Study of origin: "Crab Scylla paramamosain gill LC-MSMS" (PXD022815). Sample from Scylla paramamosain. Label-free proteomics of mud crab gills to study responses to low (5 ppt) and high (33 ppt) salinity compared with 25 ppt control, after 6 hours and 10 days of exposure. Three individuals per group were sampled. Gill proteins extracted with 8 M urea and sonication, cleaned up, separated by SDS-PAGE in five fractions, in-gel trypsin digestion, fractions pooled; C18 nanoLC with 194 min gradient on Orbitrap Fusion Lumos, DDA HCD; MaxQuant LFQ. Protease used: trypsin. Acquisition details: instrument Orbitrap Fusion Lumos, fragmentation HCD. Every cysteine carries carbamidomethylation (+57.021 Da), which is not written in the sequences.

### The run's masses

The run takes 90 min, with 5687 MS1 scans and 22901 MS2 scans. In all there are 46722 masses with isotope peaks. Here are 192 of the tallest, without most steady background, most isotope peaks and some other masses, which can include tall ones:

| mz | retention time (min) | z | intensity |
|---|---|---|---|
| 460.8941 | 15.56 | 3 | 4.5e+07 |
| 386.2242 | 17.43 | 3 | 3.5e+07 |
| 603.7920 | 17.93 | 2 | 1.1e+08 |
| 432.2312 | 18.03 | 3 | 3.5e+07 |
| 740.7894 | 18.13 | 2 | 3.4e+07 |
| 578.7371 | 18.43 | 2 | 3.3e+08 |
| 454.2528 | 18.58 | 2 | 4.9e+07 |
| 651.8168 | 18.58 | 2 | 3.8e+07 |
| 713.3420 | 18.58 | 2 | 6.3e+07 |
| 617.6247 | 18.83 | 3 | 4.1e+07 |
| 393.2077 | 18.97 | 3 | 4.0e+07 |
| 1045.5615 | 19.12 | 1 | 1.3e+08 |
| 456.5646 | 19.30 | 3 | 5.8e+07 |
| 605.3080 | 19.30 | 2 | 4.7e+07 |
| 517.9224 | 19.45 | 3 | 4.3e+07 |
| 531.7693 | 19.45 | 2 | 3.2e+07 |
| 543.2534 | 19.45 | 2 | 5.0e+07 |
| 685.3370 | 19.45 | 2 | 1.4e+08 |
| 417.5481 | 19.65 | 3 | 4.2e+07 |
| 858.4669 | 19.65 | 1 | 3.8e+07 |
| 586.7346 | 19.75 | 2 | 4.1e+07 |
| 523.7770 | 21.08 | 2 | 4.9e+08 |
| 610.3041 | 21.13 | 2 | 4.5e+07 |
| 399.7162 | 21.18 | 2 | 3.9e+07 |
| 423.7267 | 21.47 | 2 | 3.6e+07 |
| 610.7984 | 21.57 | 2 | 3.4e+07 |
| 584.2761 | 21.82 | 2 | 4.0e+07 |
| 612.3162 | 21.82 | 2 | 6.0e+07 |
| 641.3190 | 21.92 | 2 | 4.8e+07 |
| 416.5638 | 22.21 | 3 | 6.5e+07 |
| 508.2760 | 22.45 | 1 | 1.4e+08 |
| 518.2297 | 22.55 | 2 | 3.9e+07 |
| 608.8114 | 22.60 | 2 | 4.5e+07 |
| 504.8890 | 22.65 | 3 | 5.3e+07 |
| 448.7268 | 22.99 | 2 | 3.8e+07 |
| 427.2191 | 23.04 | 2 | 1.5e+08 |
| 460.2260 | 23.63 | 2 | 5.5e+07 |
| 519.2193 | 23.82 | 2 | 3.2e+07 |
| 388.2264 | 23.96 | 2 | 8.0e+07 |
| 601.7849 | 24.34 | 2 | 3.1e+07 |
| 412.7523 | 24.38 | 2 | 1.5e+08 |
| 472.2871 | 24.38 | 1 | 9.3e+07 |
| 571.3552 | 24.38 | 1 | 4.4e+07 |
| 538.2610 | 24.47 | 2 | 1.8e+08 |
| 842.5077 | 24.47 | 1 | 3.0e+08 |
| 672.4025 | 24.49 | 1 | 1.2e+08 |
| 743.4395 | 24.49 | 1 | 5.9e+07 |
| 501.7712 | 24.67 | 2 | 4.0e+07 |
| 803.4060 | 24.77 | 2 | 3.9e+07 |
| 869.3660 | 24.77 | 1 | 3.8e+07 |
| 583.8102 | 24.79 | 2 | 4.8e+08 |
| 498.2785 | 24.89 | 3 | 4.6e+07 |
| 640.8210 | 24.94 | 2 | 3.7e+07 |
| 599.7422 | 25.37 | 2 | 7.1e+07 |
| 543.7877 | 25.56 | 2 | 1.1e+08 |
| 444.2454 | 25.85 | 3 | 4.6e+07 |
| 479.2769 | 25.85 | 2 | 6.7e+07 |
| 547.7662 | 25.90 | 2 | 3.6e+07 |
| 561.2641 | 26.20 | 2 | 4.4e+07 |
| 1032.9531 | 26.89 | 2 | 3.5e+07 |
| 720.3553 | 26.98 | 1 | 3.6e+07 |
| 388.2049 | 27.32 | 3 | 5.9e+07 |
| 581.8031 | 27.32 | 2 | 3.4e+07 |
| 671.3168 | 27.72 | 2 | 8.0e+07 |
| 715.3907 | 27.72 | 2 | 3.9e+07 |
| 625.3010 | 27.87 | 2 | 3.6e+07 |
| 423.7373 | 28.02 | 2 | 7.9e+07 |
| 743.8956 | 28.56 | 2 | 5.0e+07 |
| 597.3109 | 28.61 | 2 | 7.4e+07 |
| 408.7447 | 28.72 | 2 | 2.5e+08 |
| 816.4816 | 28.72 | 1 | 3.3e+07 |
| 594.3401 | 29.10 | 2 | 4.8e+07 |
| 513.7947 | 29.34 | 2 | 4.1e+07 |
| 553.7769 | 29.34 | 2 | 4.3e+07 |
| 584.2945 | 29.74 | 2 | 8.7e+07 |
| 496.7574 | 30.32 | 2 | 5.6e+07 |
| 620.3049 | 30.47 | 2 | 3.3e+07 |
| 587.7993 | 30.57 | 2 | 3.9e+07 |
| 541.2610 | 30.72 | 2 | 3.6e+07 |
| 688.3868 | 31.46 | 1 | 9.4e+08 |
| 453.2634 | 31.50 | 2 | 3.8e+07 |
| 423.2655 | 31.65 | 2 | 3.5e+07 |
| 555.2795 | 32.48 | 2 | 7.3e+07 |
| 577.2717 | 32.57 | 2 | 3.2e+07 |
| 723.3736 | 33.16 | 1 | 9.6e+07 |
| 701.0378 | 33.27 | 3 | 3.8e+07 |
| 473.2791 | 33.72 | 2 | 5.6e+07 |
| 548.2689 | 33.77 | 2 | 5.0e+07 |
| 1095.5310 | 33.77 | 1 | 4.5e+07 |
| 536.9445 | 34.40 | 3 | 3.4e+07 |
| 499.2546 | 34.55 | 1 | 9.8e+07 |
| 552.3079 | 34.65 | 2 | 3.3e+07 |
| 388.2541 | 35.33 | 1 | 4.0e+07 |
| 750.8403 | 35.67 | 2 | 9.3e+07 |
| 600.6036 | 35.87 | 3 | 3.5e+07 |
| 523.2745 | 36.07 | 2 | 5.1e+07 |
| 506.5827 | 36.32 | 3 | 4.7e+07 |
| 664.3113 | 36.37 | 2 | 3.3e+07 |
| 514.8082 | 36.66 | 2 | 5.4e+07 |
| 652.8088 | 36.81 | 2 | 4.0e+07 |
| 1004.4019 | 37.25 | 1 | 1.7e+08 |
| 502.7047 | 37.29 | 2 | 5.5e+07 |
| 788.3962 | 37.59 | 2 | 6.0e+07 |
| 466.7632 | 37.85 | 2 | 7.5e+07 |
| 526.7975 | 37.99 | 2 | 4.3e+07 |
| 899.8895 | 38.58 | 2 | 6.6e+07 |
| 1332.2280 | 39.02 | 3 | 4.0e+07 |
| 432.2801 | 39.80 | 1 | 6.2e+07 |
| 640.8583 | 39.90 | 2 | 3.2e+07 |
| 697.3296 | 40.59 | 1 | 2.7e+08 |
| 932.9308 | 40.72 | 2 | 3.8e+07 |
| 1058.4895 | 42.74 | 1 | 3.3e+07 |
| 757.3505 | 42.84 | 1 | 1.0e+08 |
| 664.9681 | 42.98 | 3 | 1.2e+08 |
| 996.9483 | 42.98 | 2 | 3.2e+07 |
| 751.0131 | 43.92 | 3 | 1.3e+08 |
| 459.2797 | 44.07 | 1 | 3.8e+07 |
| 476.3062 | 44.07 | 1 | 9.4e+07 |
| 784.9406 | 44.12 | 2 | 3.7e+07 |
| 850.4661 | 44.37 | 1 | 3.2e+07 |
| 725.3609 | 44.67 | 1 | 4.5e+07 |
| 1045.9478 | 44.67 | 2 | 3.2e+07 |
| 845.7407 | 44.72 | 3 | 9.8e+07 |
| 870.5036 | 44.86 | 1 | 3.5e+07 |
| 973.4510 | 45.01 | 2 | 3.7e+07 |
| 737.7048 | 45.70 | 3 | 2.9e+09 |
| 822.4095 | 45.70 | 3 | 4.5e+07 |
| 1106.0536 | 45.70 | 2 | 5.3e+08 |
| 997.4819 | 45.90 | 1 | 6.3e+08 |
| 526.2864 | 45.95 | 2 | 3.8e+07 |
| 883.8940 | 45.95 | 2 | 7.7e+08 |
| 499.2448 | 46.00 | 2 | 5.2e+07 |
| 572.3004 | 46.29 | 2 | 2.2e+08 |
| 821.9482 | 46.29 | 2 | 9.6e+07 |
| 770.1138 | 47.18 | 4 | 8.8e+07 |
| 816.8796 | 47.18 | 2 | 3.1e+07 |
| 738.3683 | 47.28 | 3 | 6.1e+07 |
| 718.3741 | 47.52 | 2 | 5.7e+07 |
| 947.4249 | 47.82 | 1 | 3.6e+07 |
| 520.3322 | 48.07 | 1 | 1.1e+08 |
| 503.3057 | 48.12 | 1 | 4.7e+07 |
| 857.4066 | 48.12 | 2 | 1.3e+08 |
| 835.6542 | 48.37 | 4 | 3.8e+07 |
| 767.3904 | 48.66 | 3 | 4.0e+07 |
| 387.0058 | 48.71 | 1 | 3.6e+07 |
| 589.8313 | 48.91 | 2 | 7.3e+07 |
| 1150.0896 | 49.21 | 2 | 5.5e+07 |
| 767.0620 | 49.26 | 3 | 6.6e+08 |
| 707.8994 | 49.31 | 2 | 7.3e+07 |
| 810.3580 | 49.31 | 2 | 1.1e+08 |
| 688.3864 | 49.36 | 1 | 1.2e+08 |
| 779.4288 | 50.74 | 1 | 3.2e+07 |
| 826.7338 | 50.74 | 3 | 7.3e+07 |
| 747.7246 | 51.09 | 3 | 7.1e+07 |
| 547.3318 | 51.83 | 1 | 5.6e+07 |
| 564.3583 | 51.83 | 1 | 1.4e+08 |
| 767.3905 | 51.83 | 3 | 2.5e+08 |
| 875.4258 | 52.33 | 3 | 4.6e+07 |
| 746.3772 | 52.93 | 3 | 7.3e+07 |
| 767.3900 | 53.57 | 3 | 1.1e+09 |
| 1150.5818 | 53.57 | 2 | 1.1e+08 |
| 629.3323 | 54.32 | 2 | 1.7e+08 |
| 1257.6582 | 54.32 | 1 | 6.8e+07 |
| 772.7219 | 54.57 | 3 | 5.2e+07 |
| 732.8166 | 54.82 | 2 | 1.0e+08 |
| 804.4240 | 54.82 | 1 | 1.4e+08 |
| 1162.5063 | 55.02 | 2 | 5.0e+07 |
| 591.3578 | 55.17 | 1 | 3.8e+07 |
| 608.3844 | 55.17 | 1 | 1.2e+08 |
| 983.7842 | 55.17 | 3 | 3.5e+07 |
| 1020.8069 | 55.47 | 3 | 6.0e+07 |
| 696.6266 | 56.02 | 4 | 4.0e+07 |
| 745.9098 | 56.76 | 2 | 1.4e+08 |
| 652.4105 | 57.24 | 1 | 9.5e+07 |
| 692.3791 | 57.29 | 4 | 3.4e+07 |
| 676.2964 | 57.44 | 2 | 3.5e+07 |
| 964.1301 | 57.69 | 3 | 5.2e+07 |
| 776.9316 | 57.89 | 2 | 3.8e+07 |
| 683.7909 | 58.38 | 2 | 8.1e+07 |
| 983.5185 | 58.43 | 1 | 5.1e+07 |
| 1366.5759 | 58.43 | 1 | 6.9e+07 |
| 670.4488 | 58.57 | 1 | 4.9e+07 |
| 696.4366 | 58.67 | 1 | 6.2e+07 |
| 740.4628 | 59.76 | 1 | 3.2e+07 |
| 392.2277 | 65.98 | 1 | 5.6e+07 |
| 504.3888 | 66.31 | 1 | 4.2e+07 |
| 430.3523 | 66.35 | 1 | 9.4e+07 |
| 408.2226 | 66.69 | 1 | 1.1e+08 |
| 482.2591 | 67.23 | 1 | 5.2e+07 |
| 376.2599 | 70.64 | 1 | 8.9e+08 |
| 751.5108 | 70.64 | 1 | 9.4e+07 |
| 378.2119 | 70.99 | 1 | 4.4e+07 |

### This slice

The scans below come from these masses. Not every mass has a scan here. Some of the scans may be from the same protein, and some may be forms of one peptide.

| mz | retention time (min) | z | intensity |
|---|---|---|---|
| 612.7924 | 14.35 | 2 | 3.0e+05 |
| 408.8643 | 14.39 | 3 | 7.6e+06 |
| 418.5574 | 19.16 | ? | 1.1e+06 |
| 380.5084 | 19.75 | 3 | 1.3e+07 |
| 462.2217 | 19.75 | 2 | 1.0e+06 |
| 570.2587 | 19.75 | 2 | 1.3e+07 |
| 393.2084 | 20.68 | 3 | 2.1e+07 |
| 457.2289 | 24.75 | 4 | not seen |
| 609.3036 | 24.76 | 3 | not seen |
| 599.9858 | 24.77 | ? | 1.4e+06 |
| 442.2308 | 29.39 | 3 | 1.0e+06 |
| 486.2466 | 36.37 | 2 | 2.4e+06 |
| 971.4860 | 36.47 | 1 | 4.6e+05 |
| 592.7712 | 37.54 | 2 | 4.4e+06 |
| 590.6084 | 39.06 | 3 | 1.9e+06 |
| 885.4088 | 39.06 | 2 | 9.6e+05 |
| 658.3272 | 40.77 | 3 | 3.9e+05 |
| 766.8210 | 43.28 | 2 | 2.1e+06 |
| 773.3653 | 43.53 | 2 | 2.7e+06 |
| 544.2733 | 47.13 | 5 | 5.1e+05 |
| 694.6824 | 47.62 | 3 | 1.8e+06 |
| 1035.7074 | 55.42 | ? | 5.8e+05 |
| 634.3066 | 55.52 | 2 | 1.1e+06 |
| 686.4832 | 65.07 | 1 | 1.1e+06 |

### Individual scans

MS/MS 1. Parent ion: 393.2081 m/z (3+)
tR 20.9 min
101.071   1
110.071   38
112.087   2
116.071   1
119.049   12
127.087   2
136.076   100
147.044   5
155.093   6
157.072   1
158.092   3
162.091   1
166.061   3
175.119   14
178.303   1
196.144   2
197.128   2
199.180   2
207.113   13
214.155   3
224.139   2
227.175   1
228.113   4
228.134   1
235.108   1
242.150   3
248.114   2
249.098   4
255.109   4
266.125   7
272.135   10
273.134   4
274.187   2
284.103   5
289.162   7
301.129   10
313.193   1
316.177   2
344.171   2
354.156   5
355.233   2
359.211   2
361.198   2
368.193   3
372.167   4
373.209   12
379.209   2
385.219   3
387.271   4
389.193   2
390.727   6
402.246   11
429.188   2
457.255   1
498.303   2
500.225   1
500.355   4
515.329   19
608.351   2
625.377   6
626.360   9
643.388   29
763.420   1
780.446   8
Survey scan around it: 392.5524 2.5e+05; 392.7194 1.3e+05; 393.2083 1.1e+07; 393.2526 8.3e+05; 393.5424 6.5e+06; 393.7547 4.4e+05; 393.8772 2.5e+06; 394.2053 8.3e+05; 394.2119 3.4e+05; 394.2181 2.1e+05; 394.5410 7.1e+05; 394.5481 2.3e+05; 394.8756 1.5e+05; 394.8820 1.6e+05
Ion assignments: y1 at 175.119, y2 at 289.162, y3 at 402.246, y4 at 515.329, y5 at 643.388, y6 at 780.446, y6++ at 390.727, b2 at 235.108, y1-NH3 at 158.092, y2-NH3 at 272.135, y3-NH3 at 385.219, y4-NH3 at 498.303, y5-NH3 at 626.360, y6-NH3 at 763.420, a2 at 207.113, internal-LL-CO at 199.180, internal-QL-CO at 214.155, internal-LL at 227.175, internal-LN at 228.134, internal-QL at 242.150, internal-HQ at 266.125, internal-YH-CO at 273.134, internal-YH at 301.129, internal-QLL at 355.233, internal-AYH at 372.167, internal-HQL at 379.209, internal-YHQ at 429.188, internal-AYHQ at 500.225, immonium Q at 101.071, immonium H at 110.071, immonium R-NH3 at 112.087, immonium Y at 136.076
Candidate peptides: {"YAYHQLLNR": "near certain"}

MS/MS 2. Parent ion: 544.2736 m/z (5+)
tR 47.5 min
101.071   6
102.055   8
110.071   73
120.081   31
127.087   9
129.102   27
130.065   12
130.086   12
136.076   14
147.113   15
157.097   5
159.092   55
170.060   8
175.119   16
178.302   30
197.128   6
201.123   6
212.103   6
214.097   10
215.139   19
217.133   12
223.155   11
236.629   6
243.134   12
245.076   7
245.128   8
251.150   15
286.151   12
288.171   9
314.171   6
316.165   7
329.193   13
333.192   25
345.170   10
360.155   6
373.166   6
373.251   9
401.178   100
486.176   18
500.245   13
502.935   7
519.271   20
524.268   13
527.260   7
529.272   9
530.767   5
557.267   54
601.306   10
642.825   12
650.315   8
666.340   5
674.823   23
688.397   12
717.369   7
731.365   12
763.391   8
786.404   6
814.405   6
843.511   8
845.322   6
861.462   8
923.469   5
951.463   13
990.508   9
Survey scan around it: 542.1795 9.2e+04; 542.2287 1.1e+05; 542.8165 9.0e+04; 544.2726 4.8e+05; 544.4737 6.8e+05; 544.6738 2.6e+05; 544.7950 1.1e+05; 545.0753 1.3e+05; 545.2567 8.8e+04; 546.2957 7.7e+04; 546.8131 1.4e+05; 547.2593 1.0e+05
Ion assignments: y1 at 147.113, y2 at 333.192, y3 at 519.271, y4 at 666.340, y5 at 763.391, b2 at 286.151, b3 at 401.178, b4 at 500.245, b5 at 557.267, b8 at 814.405, b9 at 951.463, b11++ at 601.306, b12++ at 674.823, b13++ at 731.365, y1-H2O at 129.102, y1-NH3 at 130.086, y2-NH3 at 316.165, a5 at 529.272, a8 at 786.404, a9 at 923.469, internal-VG at 157.097, internal-NP at 212.103, internal-LE-CO at 215.139, internal-PF-CO at 217.133, internal-HL-CO at 223.155, internal-LE at 243.134, internal-ED at 245.076, internal-PF at 245.128, internal-HL at 251.150, internal-WW-CO at 345.170, internal-WW at 373.166, immonium E at 102.055, immonium H at 110.071, immonium F at 120.081, immonium W at 159.092
Candidate peptides: {"REDVGVGTHHLM[Oxidation]IHLENPFWWK": "near certain"}

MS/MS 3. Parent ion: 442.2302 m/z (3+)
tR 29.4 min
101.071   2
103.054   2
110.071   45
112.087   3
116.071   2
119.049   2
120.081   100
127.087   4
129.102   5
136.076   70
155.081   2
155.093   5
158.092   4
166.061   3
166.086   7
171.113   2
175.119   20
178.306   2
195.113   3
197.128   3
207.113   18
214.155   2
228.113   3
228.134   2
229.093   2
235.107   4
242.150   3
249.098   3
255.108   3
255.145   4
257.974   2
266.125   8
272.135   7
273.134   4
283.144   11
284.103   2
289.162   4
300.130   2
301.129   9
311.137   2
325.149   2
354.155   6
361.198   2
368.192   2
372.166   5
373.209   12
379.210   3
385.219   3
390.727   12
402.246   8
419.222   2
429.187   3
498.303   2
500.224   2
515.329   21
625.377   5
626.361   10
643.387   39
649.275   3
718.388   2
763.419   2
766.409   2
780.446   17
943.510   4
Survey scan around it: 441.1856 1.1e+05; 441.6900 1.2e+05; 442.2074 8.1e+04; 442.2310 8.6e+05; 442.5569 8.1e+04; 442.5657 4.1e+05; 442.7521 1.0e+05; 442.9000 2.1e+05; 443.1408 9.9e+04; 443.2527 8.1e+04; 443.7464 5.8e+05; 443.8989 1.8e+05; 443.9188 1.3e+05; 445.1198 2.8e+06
Against scan 1, this peptide measures about 147.07 Da heavier. Recurring here: that scan's y1, y2, y3, y4, y5, y6 and y6++.
Ion assignments: y1 at 175.119, y2 at 289.162, y3 at 402.246, y4 at 515.329, y5 at 643.387, y6 at 780.446, y6++ at 390.727, y7 at 943.510, b2 at 311.137, y1-NH3 at 158.092, y2-NH3 at 272.135, y3-NH3 at 385.219, y4-NH3 at 498.303, y5-NH3 at 626.361, y6-NH3 at 763.419, a2 at 283.144, internal-YA-CO at 207.113, internal-QL-CO at 214.155, internal-LN at 228.134, internal-YA at 235.107, internal-QL at 242.150, internal-HQ at 266.125, internal-YH-CO at 273.134, internal-YH at 301.129, internal-AYH at 372.166, internal-HQL at 379.210, internal-YHQ at 429.187, internal-AYHQ at 500.224, immonium Q at 101.071, immonium H at 110.071, immonium R-NH3 at 112.087, immonium F at 120.081, immonium Y at 136.076
Candidate peptides: {"FYAYHQLLNR": "near certain"}

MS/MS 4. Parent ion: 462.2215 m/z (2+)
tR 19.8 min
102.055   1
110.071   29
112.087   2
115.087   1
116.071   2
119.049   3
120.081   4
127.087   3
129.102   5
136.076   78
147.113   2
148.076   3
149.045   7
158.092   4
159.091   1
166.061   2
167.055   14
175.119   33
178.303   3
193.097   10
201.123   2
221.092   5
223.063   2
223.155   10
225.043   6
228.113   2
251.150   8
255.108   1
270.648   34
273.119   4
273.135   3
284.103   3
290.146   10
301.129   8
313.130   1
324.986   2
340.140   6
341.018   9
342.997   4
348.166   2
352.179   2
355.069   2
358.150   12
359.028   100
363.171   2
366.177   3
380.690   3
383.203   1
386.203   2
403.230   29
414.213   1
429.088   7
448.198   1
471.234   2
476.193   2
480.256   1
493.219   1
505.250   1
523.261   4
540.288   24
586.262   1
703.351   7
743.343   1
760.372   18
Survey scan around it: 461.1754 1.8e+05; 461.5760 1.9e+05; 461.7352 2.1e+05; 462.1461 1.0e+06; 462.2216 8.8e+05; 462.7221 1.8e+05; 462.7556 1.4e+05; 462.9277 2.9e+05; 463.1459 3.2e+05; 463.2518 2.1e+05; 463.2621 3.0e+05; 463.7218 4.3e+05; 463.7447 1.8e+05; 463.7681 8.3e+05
Ion assignments: y1 at 175.119, y2 at 290.146, y3 at 403.230, y4 at 540.288, y4++ at 270.648, y5 at 703.351, y5++ at 352.179, y6 at 760.372, y6++ at 380.690, b2 at 221.092, y1-NH3 at 158.092, y2-NH3 at 273.119, y3-NH3 at 386.203, y4-NH3 at 523.261, y6-NH3 at 743.343, a2 at 193.097, internal-HI-CO at 223.155, internal-HI at 251.150, internal-YH-CO at 273.135, internal-YH at 301.129, internal-GYH at 358.150, internal-HID at 366.177, internal-YHI at 414.213, internal-GYHI at 471.234, immonium H at 110.071, immonium R-NH3 at 112.087, immonium Y at 136.076
Candidate peptides: {"YGYHIDR": "near certain"}

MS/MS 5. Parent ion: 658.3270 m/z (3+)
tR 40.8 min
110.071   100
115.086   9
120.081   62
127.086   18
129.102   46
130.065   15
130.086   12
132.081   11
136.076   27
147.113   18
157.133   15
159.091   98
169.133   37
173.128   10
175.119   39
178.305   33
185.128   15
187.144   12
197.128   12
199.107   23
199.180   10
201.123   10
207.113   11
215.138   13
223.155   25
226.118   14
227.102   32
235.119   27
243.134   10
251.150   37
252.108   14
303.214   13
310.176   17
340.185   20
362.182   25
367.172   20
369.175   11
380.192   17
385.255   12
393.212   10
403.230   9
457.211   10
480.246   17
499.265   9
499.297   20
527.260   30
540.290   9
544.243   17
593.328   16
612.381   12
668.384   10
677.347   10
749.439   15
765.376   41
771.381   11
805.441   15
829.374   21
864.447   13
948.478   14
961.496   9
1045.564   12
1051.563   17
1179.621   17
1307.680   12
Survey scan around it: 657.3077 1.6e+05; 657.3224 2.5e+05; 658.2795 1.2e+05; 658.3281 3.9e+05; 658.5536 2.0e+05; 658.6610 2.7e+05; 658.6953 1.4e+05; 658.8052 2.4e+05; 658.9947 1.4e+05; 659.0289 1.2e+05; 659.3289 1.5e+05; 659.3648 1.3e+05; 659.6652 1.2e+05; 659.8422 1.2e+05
Ion assignments: y1 at 147.113, y2 at 310.176, y3 at 457.211, y4 at 544.243, y7 at 829.374, b2 at 185.128, b9 at 948.478, y1-H2O at 129.102, y1-NH3 at 130.086, y3-CH4SO at 393.212, y4-CH4SO at 480.246, y5-CH4SO at 593.328, y7-CH4SO at 765.376, y8-CH4SO at 864.447, y9-CH4SO at 961.496, a2 at 157.133, immonium F at 120.081, immonium Y at 136.076
Candidate peptides: {"LADKATSFNPVGDISM[Oxidation]YK": "very likely"}

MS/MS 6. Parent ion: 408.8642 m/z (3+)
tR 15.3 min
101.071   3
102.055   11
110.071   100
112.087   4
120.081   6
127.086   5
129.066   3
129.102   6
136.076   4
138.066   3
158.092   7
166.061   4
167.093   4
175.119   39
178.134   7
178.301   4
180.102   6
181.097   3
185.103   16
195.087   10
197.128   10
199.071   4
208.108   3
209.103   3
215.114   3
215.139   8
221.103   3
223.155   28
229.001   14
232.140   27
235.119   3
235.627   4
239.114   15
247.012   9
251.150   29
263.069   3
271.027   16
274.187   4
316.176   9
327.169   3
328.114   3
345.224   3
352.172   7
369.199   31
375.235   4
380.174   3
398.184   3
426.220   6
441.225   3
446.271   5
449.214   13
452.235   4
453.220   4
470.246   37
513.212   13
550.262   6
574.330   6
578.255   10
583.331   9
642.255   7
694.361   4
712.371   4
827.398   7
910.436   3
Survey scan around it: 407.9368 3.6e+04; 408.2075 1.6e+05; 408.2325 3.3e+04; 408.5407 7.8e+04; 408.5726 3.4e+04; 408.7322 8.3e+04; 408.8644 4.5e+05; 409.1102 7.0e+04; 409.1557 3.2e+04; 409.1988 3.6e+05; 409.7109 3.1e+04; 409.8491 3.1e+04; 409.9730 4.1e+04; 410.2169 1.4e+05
Ion assignments: y1 at 175.119, y2 at 232.140, y3 at 369.199, y3++ at 185.103, y4 at 470.246, y4++ at 235.627, y5 at 583.331, y6 at 712.371, y7 at 827.398, b2 at 251.150, b3 at 398.184, b4 at 513.212, b5 at 642.255, y1-NH3 at 158.092, y2-NH3 at 215.114, y3-NH3 at 352.172, y4-H2O at 452.235, y4-NH3 at 453.220, y6-H2O at 694.361, y8-CH4SO at 910.436, b3-H2O at 380.174, b4-CH4SO at 449.214, b5-CH4SO at 578.255, a2 at 223.155, internal-HG-CO at 167.093, internal-HG at 195.087, internal-LT-H2O at 197.128, internal-LT at 215.139, internal-TH-H2O at 221.103, internal-TH at 239.114, internal-M[Oxidation]D at 263.069, immonium E at 102.055, immonium H at 110.071, immonium R-NH3 at 112.087
Candidate peptides: {"HLM[Oxidation]DELTHGR": "near certain"}

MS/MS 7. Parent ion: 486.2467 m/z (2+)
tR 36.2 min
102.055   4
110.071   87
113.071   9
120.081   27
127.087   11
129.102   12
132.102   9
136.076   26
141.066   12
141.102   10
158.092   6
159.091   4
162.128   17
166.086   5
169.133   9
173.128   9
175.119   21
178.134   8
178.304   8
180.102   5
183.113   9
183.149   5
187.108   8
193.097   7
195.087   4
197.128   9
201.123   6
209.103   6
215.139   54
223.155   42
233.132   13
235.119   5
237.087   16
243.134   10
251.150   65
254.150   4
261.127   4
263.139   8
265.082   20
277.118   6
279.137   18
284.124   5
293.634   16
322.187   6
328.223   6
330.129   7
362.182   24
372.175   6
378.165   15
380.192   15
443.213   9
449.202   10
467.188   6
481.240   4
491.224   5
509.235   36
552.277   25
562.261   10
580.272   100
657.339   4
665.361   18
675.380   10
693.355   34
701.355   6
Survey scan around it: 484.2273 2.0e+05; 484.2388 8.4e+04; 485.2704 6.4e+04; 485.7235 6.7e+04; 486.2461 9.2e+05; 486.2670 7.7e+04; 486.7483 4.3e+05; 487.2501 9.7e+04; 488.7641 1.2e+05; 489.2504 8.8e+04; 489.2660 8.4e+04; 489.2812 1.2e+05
Ion assignments: y1 at 132.102, y2 at 279.137, b2 at 251.150, b3 at 380.192, b4 at 509.235, b5 at 580.272, b6 at 693.355, y2-CH4SO at 215.139, y2-H2O at 261.127, y3-CH4SO at 328.223, b3-H2O at 362.182, b4-H2O at 491.224, b5-H2O at 562.261, a2 at 223.155, a4 at 481.240, a5 at 552.277, a6 at 665.361, internal-LE at 243.134, internal-EEA at 330.129, internal-LEE at 372.175, internal-LEEA at 443.213, immonium E at 102.055, immonium H at 110.071
Candidate peptides: {"HLEEAIM[Oxidation]L": "near certain"}

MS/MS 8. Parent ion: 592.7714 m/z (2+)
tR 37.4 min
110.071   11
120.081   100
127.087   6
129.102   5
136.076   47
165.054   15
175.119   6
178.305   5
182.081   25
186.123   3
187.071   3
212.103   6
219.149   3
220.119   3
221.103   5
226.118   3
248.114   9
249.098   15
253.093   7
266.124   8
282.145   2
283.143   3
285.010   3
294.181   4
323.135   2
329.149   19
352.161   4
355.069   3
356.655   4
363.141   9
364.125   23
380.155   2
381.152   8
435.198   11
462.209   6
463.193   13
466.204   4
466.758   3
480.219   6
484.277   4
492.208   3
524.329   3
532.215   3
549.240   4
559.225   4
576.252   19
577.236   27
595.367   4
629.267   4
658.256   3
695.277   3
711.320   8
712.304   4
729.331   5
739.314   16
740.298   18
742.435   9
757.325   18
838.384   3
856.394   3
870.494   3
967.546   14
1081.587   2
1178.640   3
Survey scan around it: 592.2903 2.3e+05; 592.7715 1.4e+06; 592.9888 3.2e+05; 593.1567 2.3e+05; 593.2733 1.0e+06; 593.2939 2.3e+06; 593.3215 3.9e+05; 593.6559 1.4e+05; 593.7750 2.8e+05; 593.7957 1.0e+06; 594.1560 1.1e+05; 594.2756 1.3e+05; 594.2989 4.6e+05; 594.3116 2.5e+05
Ion assignments: y1 at 182.081, y2 at 329.149, b2 at 266.124, b3 at 381.152, b4 at 480.219, b6 at 757.325, b7 at 856.394, b2-H2O at 248.114, b2-NH3 at 249.098, b3-H2O at 363.141, b3-NH3 at 364.125, b4-H2O at 462.209, b4-NH3 at 463.193, b5-H2O at 576.252, b5-NH3 at 577.236, b6-H2O at 739.314, b6-NH3 at 740.298, b7-H2O at 838.384, a6 at 729.331, internal-HD at 253.093, internal-HDV at 352.161, internal-HDVN at 466.204, internal-DVNY at 492.208, immonium H at 110.071, immonium F at 120.081, immonium Y at 136.076
Candidate peptides: {"QHDVNYVFY": "near certain"}

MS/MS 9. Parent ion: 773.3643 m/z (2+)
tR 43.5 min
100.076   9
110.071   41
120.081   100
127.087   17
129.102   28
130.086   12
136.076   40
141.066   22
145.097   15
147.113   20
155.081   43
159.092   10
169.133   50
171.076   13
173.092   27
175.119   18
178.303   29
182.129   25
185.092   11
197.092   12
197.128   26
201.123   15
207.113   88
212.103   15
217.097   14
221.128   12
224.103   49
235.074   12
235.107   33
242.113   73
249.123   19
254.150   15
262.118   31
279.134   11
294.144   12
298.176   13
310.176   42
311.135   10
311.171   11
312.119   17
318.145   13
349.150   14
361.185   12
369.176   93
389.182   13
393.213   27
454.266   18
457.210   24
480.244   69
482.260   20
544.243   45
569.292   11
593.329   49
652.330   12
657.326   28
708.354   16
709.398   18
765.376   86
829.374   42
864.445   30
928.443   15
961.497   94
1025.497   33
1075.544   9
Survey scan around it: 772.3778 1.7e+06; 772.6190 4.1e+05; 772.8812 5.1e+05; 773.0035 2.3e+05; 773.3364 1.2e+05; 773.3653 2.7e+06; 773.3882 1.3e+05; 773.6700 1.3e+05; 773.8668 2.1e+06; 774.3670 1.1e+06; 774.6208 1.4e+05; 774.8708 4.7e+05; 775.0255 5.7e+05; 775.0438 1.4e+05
Against scan 5, the neutral mass is about 427.25 Da lighter. Shared peaks include that scan's y1, y2, y3, y4 and y7.
Ion assignments: y1 at 147.113, y2 at 310.176, y3 at 457.210, y4 at 544.243, y5 at 657.326, y7 at 829.374, y8 at 928.443, y9 at 1025.497, b2 at 173.092, y1-H2O at 129.102, y1-NH3 at 130.086, y3-CH4SO at 393.213, y4-CH4SO at 480.244, y5-CH4SO at 593.329, y6-CH4SO at 708.354, y7-CH4SO at 765.376, y8-CH4SO at 864.445, y9-CH4SO at 961.497, y10-CH4SO at 1075.544, b2-H2O at 155.081, b3-H2O at 242.113, b4-H2O at 389.182, a2 at 145.097, internal-PVG at 254.150, internal-NPV at 311.171, internal-SFN at 349.150, internal-PVGD at 369.176, internal-PVGDI at 482.260, internal-PVGDIS at 569.292, immonium F at 120.081, immonium Y at 136.076
Candidate peptides: {"ATSFNPVGDISM[Oxidation]YK": "near certain"}

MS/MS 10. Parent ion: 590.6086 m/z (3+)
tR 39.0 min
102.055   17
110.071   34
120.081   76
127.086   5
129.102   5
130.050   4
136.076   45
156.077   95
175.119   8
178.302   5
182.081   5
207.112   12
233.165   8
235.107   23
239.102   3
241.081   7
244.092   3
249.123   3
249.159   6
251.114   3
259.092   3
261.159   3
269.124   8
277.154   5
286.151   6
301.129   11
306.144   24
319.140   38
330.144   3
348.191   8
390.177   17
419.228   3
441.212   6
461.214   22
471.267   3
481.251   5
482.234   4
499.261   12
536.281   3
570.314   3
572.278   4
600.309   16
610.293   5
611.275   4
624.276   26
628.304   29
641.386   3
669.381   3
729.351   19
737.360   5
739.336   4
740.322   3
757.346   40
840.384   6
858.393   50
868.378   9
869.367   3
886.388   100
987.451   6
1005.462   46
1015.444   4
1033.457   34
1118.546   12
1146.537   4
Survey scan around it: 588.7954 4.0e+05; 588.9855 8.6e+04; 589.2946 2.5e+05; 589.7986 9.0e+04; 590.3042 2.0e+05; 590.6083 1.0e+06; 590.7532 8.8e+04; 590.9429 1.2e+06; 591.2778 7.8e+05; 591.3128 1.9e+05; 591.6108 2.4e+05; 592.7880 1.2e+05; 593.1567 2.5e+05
Ion assignments: y1 at 156.077, y2 at 319.140, y3 at 390.177, y4 at 461.214, y5 at 624.276, y6 at 737.360, b2 at 286.151, b4 at 499.261, b5 at 628.304, b6 at 757.346, b7 at 886.388, b8 at 1033.457, b9 at 1146.537, y2-H2O at 301.129, b2-NH3 at 269.124, b4-H2O at 481.251, b4-NH3 at 482.234, b5-H2O at 610.293, b5-NH3 at 611.275, b5-NH3++ at 306.144, b6-H2O at 739.336, b6-NH3 at 740.322, b7-H2O at 868.378, b7-NH3 at 869.367, b8-H2O at 1015.444, a1 at 102.055, a4 at 471.267, a5 at 600.309, a6 at 729.351, a7 at 858.393, a8 at 1005.462, a9 at 1118.546, internal-YA-CO at 207.112, internal-FI-CO at 233.165, internal-YA at 235.107, internal-EE-H2O at 241.081, internal-NE at 244.092, internal-IY-CO at 249.159, internal-EE at 259.092, internal-FI at 261.159, internal-IY at 277.154, internal-IYA at 348.191, internal-IYAA at 419.228, immonium H at 110.071, immonium F at 120.081, immonium Y at 136.076
Candidate peptides: {"ERVNEEEFIYAAYH": "near certain"}

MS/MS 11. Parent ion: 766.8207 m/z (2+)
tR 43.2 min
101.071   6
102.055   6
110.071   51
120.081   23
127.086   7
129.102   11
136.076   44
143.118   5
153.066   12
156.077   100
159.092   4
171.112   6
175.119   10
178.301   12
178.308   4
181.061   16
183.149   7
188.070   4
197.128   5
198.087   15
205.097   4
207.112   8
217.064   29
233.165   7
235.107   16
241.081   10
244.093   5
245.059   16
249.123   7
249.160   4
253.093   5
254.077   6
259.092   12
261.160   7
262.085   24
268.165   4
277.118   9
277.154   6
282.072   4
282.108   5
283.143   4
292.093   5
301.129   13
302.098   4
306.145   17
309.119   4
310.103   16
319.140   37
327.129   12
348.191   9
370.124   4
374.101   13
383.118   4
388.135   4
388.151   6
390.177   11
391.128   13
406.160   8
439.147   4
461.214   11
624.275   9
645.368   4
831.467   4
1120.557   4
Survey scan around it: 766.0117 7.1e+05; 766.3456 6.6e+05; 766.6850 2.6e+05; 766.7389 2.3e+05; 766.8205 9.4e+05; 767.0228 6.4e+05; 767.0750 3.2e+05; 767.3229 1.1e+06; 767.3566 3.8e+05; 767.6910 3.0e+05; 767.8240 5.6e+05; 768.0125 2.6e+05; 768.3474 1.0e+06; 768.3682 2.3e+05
Ion assignments: y1 at 156.077, y2 at 319.140, y3 at 390.177, y4 at 461.214, y5 at 624.275, b2 at 262.085, b3 at 391.128, y2-H2O at 301.129, b2-CH4SO at 198.087, b2-NH3 at 245.059, b3-CH4SO at 327.129, b3-NH3 at 374.101, internal-YA-CO at 207.112, internal-FI-CO at 233.165, internal-YA at 235.107, internal-EE-H2O at 241.081, internal-NE at 244.093, internal-EF-CO at 249.123, internal-IY-CO at 249.160, internal-EE at 259.092, internal-FI at 261.160, internal-EF at 277.118, internal-IY at 277.154, internal-YAA at 306.145, internal-IYA at 348.191, internal-EEE-H2O at 370.124, internal-EEE at 388.135, internal-EEF-H2O at 388.151, internal-EEF at 406.160, immonium E at 102.055, immonium H at 110.071, immonium F at 120.081, immonium Y at 136.076
Candidate peptides: {"M[Oxidation]NEEEFIYAAYH": "near certain"}

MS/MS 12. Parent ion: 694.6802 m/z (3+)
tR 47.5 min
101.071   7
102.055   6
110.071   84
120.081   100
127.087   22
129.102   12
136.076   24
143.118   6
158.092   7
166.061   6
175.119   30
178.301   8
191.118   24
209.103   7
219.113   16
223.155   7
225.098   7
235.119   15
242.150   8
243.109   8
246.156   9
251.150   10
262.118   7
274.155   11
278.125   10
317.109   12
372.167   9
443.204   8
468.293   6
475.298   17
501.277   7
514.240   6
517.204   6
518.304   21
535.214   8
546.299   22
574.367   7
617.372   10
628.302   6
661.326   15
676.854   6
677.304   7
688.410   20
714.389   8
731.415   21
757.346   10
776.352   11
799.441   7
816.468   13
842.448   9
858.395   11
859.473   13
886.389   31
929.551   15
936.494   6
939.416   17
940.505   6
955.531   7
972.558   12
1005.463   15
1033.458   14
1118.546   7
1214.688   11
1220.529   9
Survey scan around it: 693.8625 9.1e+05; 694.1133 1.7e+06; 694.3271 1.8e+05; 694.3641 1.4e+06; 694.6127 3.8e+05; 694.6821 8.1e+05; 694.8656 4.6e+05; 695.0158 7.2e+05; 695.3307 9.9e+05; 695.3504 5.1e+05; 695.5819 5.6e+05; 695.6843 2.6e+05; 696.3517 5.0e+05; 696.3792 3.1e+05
Compared with scan 10, the neutral mass is about 312.21 Da heavier. Shared peaks include that scan's b5, b6, b7 and b8. Shifted by that mass: scan 10's y1 to 468.293 (y4 here), y5 to 936.494 (y8 here).
Ion assignments: y4 at 468.293, y8 at 936.494, b5 at 628.302, b6 at 757.346, b7 at 886.389, b8 at 1033.458, y1-H2O at 129.102, a1 at 102.055, a7 at 858.395, a8 at 1005.463, internal-AYH at 372.167, internal-AAYH at 443.204, immonium H at 110.071, immonium F at 120.081, immonium Y at 136.076
Candidate peptides: {"ERVNEEEFIYAAYHAIK": "very likely"}

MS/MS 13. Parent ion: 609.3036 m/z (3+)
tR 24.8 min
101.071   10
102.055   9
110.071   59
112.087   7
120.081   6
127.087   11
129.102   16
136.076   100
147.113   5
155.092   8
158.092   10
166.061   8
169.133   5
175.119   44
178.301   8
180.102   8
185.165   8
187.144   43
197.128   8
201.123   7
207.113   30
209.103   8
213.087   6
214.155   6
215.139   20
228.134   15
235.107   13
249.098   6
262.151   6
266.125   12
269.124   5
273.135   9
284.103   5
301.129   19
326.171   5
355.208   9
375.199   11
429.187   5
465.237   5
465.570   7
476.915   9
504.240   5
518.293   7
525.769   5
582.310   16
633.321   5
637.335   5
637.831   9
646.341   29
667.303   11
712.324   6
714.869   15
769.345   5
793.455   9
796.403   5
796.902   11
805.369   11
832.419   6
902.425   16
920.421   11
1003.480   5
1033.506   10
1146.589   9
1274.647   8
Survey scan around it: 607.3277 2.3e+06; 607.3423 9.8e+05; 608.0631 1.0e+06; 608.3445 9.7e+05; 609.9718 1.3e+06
Relative to scan 1, the neutral mass is about 648.29 Da heavier. The peaks in common include that scan's b2 and y1. Moved by the same mass, divided by the ion's charge: scan 1's y6++ to 714.869 (y11++ here).
Ion assignments: y1 at 175.119, y3 at 375.199, y4 at 504.240, y5 at 667.303, y8++ at 525.769, y9++ at 582.310, y10++ at 646.341, y11++ at 714.869, y11+++ at 476.915, y12++ at 796.403, b2 at 235.107, y1-NH3 at 158.092, y7-NH3 at 920.421, y8-NH3 at 1033.506, y9-NH3 at 1146.589, y10-NH3 at 1274.647, y10-H2O++ at 637.335, y10-NH3++ at 637.831, a2 at 207.113, internal-LN at 228.134, internal-HQ at 266.125, internal-YH-CO at 273.135, internal-YH at 301.129, internal-YHQ at 429.187, immonium Q at 101.071, immonium E at 102.055, immonium H at 110.071, immonium R-NH3 at 112.087, immonium Y at 136.076
Candidate peptides: {"YAYHQLLNRYEAER": "near certain"}

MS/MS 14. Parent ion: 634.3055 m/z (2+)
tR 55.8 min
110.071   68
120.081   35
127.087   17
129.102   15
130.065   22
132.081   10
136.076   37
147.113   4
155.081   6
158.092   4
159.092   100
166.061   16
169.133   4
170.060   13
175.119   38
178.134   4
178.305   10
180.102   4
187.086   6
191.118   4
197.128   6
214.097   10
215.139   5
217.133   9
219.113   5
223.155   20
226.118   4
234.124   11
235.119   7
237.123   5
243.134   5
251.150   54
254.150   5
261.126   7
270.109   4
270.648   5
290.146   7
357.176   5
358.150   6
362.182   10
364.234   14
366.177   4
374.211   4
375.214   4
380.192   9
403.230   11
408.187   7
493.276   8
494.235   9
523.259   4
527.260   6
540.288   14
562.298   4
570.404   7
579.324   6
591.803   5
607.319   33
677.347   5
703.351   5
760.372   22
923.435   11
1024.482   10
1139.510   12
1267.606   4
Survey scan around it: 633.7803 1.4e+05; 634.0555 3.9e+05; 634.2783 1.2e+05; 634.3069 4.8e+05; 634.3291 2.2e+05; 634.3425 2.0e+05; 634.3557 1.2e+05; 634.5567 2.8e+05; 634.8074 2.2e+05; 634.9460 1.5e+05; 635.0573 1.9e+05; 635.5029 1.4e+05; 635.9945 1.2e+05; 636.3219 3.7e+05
Compared with scan 4, this peptide measures about 344.17 Da heavier. Shared peaks include that scan's y1, y2, y3, y4, y5 and y6.
Ion assignments: y1 at 175.119, y2 at 290.146, y3 at 403.230, y4 at 540.288, y5 at 703.351, y6 at 760.372, y7 at 923.435, y8 at 1024.482, y9 at 1139.510, y1-NH3 at 158.092, y4-NH3 at 523.259, b2-H2O at 226.118, precursor at 1267.606, internal-GYH at 358.150, internal-HID at 366.177, immonium H at 110.071, immonium Y at 136.076
Candidate peptides: {"KDTYGYHIDR": "near certain"}

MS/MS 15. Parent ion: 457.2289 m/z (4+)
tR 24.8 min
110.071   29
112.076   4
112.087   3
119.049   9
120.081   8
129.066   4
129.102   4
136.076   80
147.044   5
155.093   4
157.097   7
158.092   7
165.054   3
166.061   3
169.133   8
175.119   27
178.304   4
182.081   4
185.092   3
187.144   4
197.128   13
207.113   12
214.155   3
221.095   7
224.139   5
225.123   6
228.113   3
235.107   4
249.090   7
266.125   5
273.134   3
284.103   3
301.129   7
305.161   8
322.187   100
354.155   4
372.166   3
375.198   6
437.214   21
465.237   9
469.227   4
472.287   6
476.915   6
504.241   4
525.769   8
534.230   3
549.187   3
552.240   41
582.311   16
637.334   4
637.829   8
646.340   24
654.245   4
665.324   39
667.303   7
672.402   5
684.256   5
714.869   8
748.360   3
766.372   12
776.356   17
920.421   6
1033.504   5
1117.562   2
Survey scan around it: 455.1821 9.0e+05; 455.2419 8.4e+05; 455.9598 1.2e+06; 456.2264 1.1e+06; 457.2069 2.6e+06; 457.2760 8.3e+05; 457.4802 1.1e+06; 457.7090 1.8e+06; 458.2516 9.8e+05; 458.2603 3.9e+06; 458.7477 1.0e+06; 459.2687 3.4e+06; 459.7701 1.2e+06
The same neutral mass as scan 13, in a different charge state and at about the same time. The peaks in common include scan 13's y3, y4, y5, y8++, y9++, y10++, y11++ and y11+++.
Ion assignments: y1 at 175.119, y3 at 375.198, y4 at 504.241, y5 at 667.303, y7++ at 469.227, y8++ at 525.769, y9++ at 582.311, y10++ at 646.340, y11++ at 714.869, y11+++ at 476.915, b2 at 235.107, y1-NH3 at 158.092, y7-NH3 at 920.421, y8-NH3 at 1033.504, y10-H2O++ at 637.334, y10-NH3++ at 637.829, a2 at 207.113, internal-AYH at 372.166, immonium H at 110.071, immonium R-NH3 at 112.087, immonium Y at 136.076
Candidate peptides: {"YAYHQLLNRYEAER": "near certain"}

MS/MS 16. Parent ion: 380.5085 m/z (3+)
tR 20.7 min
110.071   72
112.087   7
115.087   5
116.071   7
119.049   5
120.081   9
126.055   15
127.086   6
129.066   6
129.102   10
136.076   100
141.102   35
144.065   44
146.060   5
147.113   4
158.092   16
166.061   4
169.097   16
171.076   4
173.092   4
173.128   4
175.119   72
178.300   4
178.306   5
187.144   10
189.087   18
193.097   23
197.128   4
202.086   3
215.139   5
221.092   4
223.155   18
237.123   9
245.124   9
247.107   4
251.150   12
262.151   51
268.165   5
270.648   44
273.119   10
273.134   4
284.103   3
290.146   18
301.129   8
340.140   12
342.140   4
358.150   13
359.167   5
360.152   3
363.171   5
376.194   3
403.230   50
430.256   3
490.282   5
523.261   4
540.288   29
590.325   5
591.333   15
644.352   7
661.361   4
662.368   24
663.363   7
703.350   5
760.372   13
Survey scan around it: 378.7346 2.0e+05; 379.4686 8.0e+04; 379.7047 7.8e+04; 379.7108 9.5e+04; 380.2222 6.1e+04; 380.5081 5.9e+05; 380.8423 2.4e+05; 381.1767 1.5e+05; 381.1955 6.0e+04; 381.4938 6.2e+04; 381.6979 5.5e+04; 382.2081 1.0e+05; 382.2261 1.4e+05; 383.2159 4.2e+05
Relative to scan 14, the neutral mass is about 128.09 Da lighter. Recurring here: that scan's y1, y2, y3, y4, y5 and y6.
Ion assignments: y1 at 175.119, y2 at 290.146, y3 at 403.230, y4 at 540.288, y4++ at 270.648, y5 at 703.350, y6 at 760.372, y1-NH3 at 158.092, y2-NH3 at 273.119, y4-NH3 at 523.261, a2 at 189.087, internal-YG-CO at 193.097, internal-YG at 221.092, internal-HI-CO at 223.155, internal-HI at 251.150, internal-YH-CO at 273.134, internal-YH at 301.129, internal-GYH at 358.150, immonium H at 110.071, immonium R-NH3 at 112.087, immonium Y at 136.076
Candidate peptides: {"DTYGYHIDR": "near certain"}

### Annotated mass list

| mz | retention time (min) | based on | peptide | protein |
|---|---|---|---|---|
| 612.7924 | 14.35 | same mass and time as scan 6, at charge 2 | HLM[Oxidation]DELTHGR | Cryptocyanin (A0AAW0UDB6) |
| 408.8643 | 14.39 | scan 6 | HLM[Oxidation]DELTHGR | Cryptocyanin (A0AAW0UDB6) |
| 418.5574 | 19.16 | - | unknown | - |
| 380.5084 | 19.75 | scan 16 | DTYGYHIDR | Cryptocyanin (A0AAW0UDB6) |
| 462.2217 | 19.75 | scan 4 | YGYHIDR | Cryptocyanin (A0AAW0UDB6) |
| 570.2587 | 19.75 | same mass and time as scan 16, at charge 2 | DTYGYHIDR | Cryptocyanin (A0AAW0UDB6) |
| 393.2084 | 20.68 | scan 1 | YAYHQLLNR | Cryptocyanin (A0AAW0UDB6) |
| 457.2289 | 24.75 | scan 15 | YAYHQLLNRYEAER | Cryptocyanin (A0AAW0UDB6) |
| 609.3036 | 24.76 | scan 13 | YAYHQLLNRYEAER | Cryptocyanin (A0AAW0UDB6) |
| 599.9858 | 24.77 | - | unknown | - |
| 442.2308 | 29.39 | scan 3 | FYAYHQLLNR | Cryptocyanin (A0AAW0UDB6) |
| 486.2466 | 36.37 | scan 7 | HLEEAIM[Oxidation]L | Cryptocyanin (A0AAW0UDB6) |
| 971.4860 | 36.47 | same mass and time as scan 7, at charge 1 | HLEEAIM[Oxidation]L | Cryptocyanin (A0AAW0UDB6) |
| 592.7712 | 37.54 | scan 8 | QHDVNYVFY | Cryptocyanin (A0AAW0UDB6) |
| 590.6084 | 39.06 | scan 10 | ERVNEEEFIYAAYH | Cryptocyanin (A0AAW0UDB6) |
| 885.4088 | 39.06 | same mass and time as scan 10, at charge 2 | ERVNEEEFIYAAYH | Cryptocyanin (A0AAW0UDB6) |
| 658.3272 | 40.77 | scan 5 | LADKATSFNPVGDISM[Oxidation]YK | Cryptocyanin (A0AAW0UDB6) |
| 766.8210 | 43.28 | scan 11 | M[Oxidation]NEEEFIYAAYH | a variant or close relative of Cryptocyanin (A0AAW0UDB6) |
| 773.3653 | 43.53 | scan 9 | ATSFNPVGDISM[Oxidation]YK | Cryptocyanin (A0AAW0UDB6) |
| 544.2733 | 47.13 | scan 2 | REDVGVGTHHLM[Oxidation]IHLENPFWWK | a variant or close relative of Cryptocyanin (A0AAW0UDB6) |
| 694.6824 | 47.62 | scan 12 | ERVNEEEFIYAAYHAIK | Cryptocyanin (A0AAW0UDB6) |
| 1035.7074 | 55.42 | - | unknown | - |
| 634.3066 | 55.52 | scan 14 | KDTYGYHIDR | Cryptocyanin (A0AAW0UDB6) |
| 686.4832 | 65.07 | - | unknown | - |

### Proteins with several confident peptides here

- Scans 1, 2, 3, 4, 5, 6, 7, 8, 9, 10, 11, 12, 13, 14, 15 and 16: 15 peptides of Cryptocyanin (O3P69_003805, A0AAW0UDB6) or of its close relatives.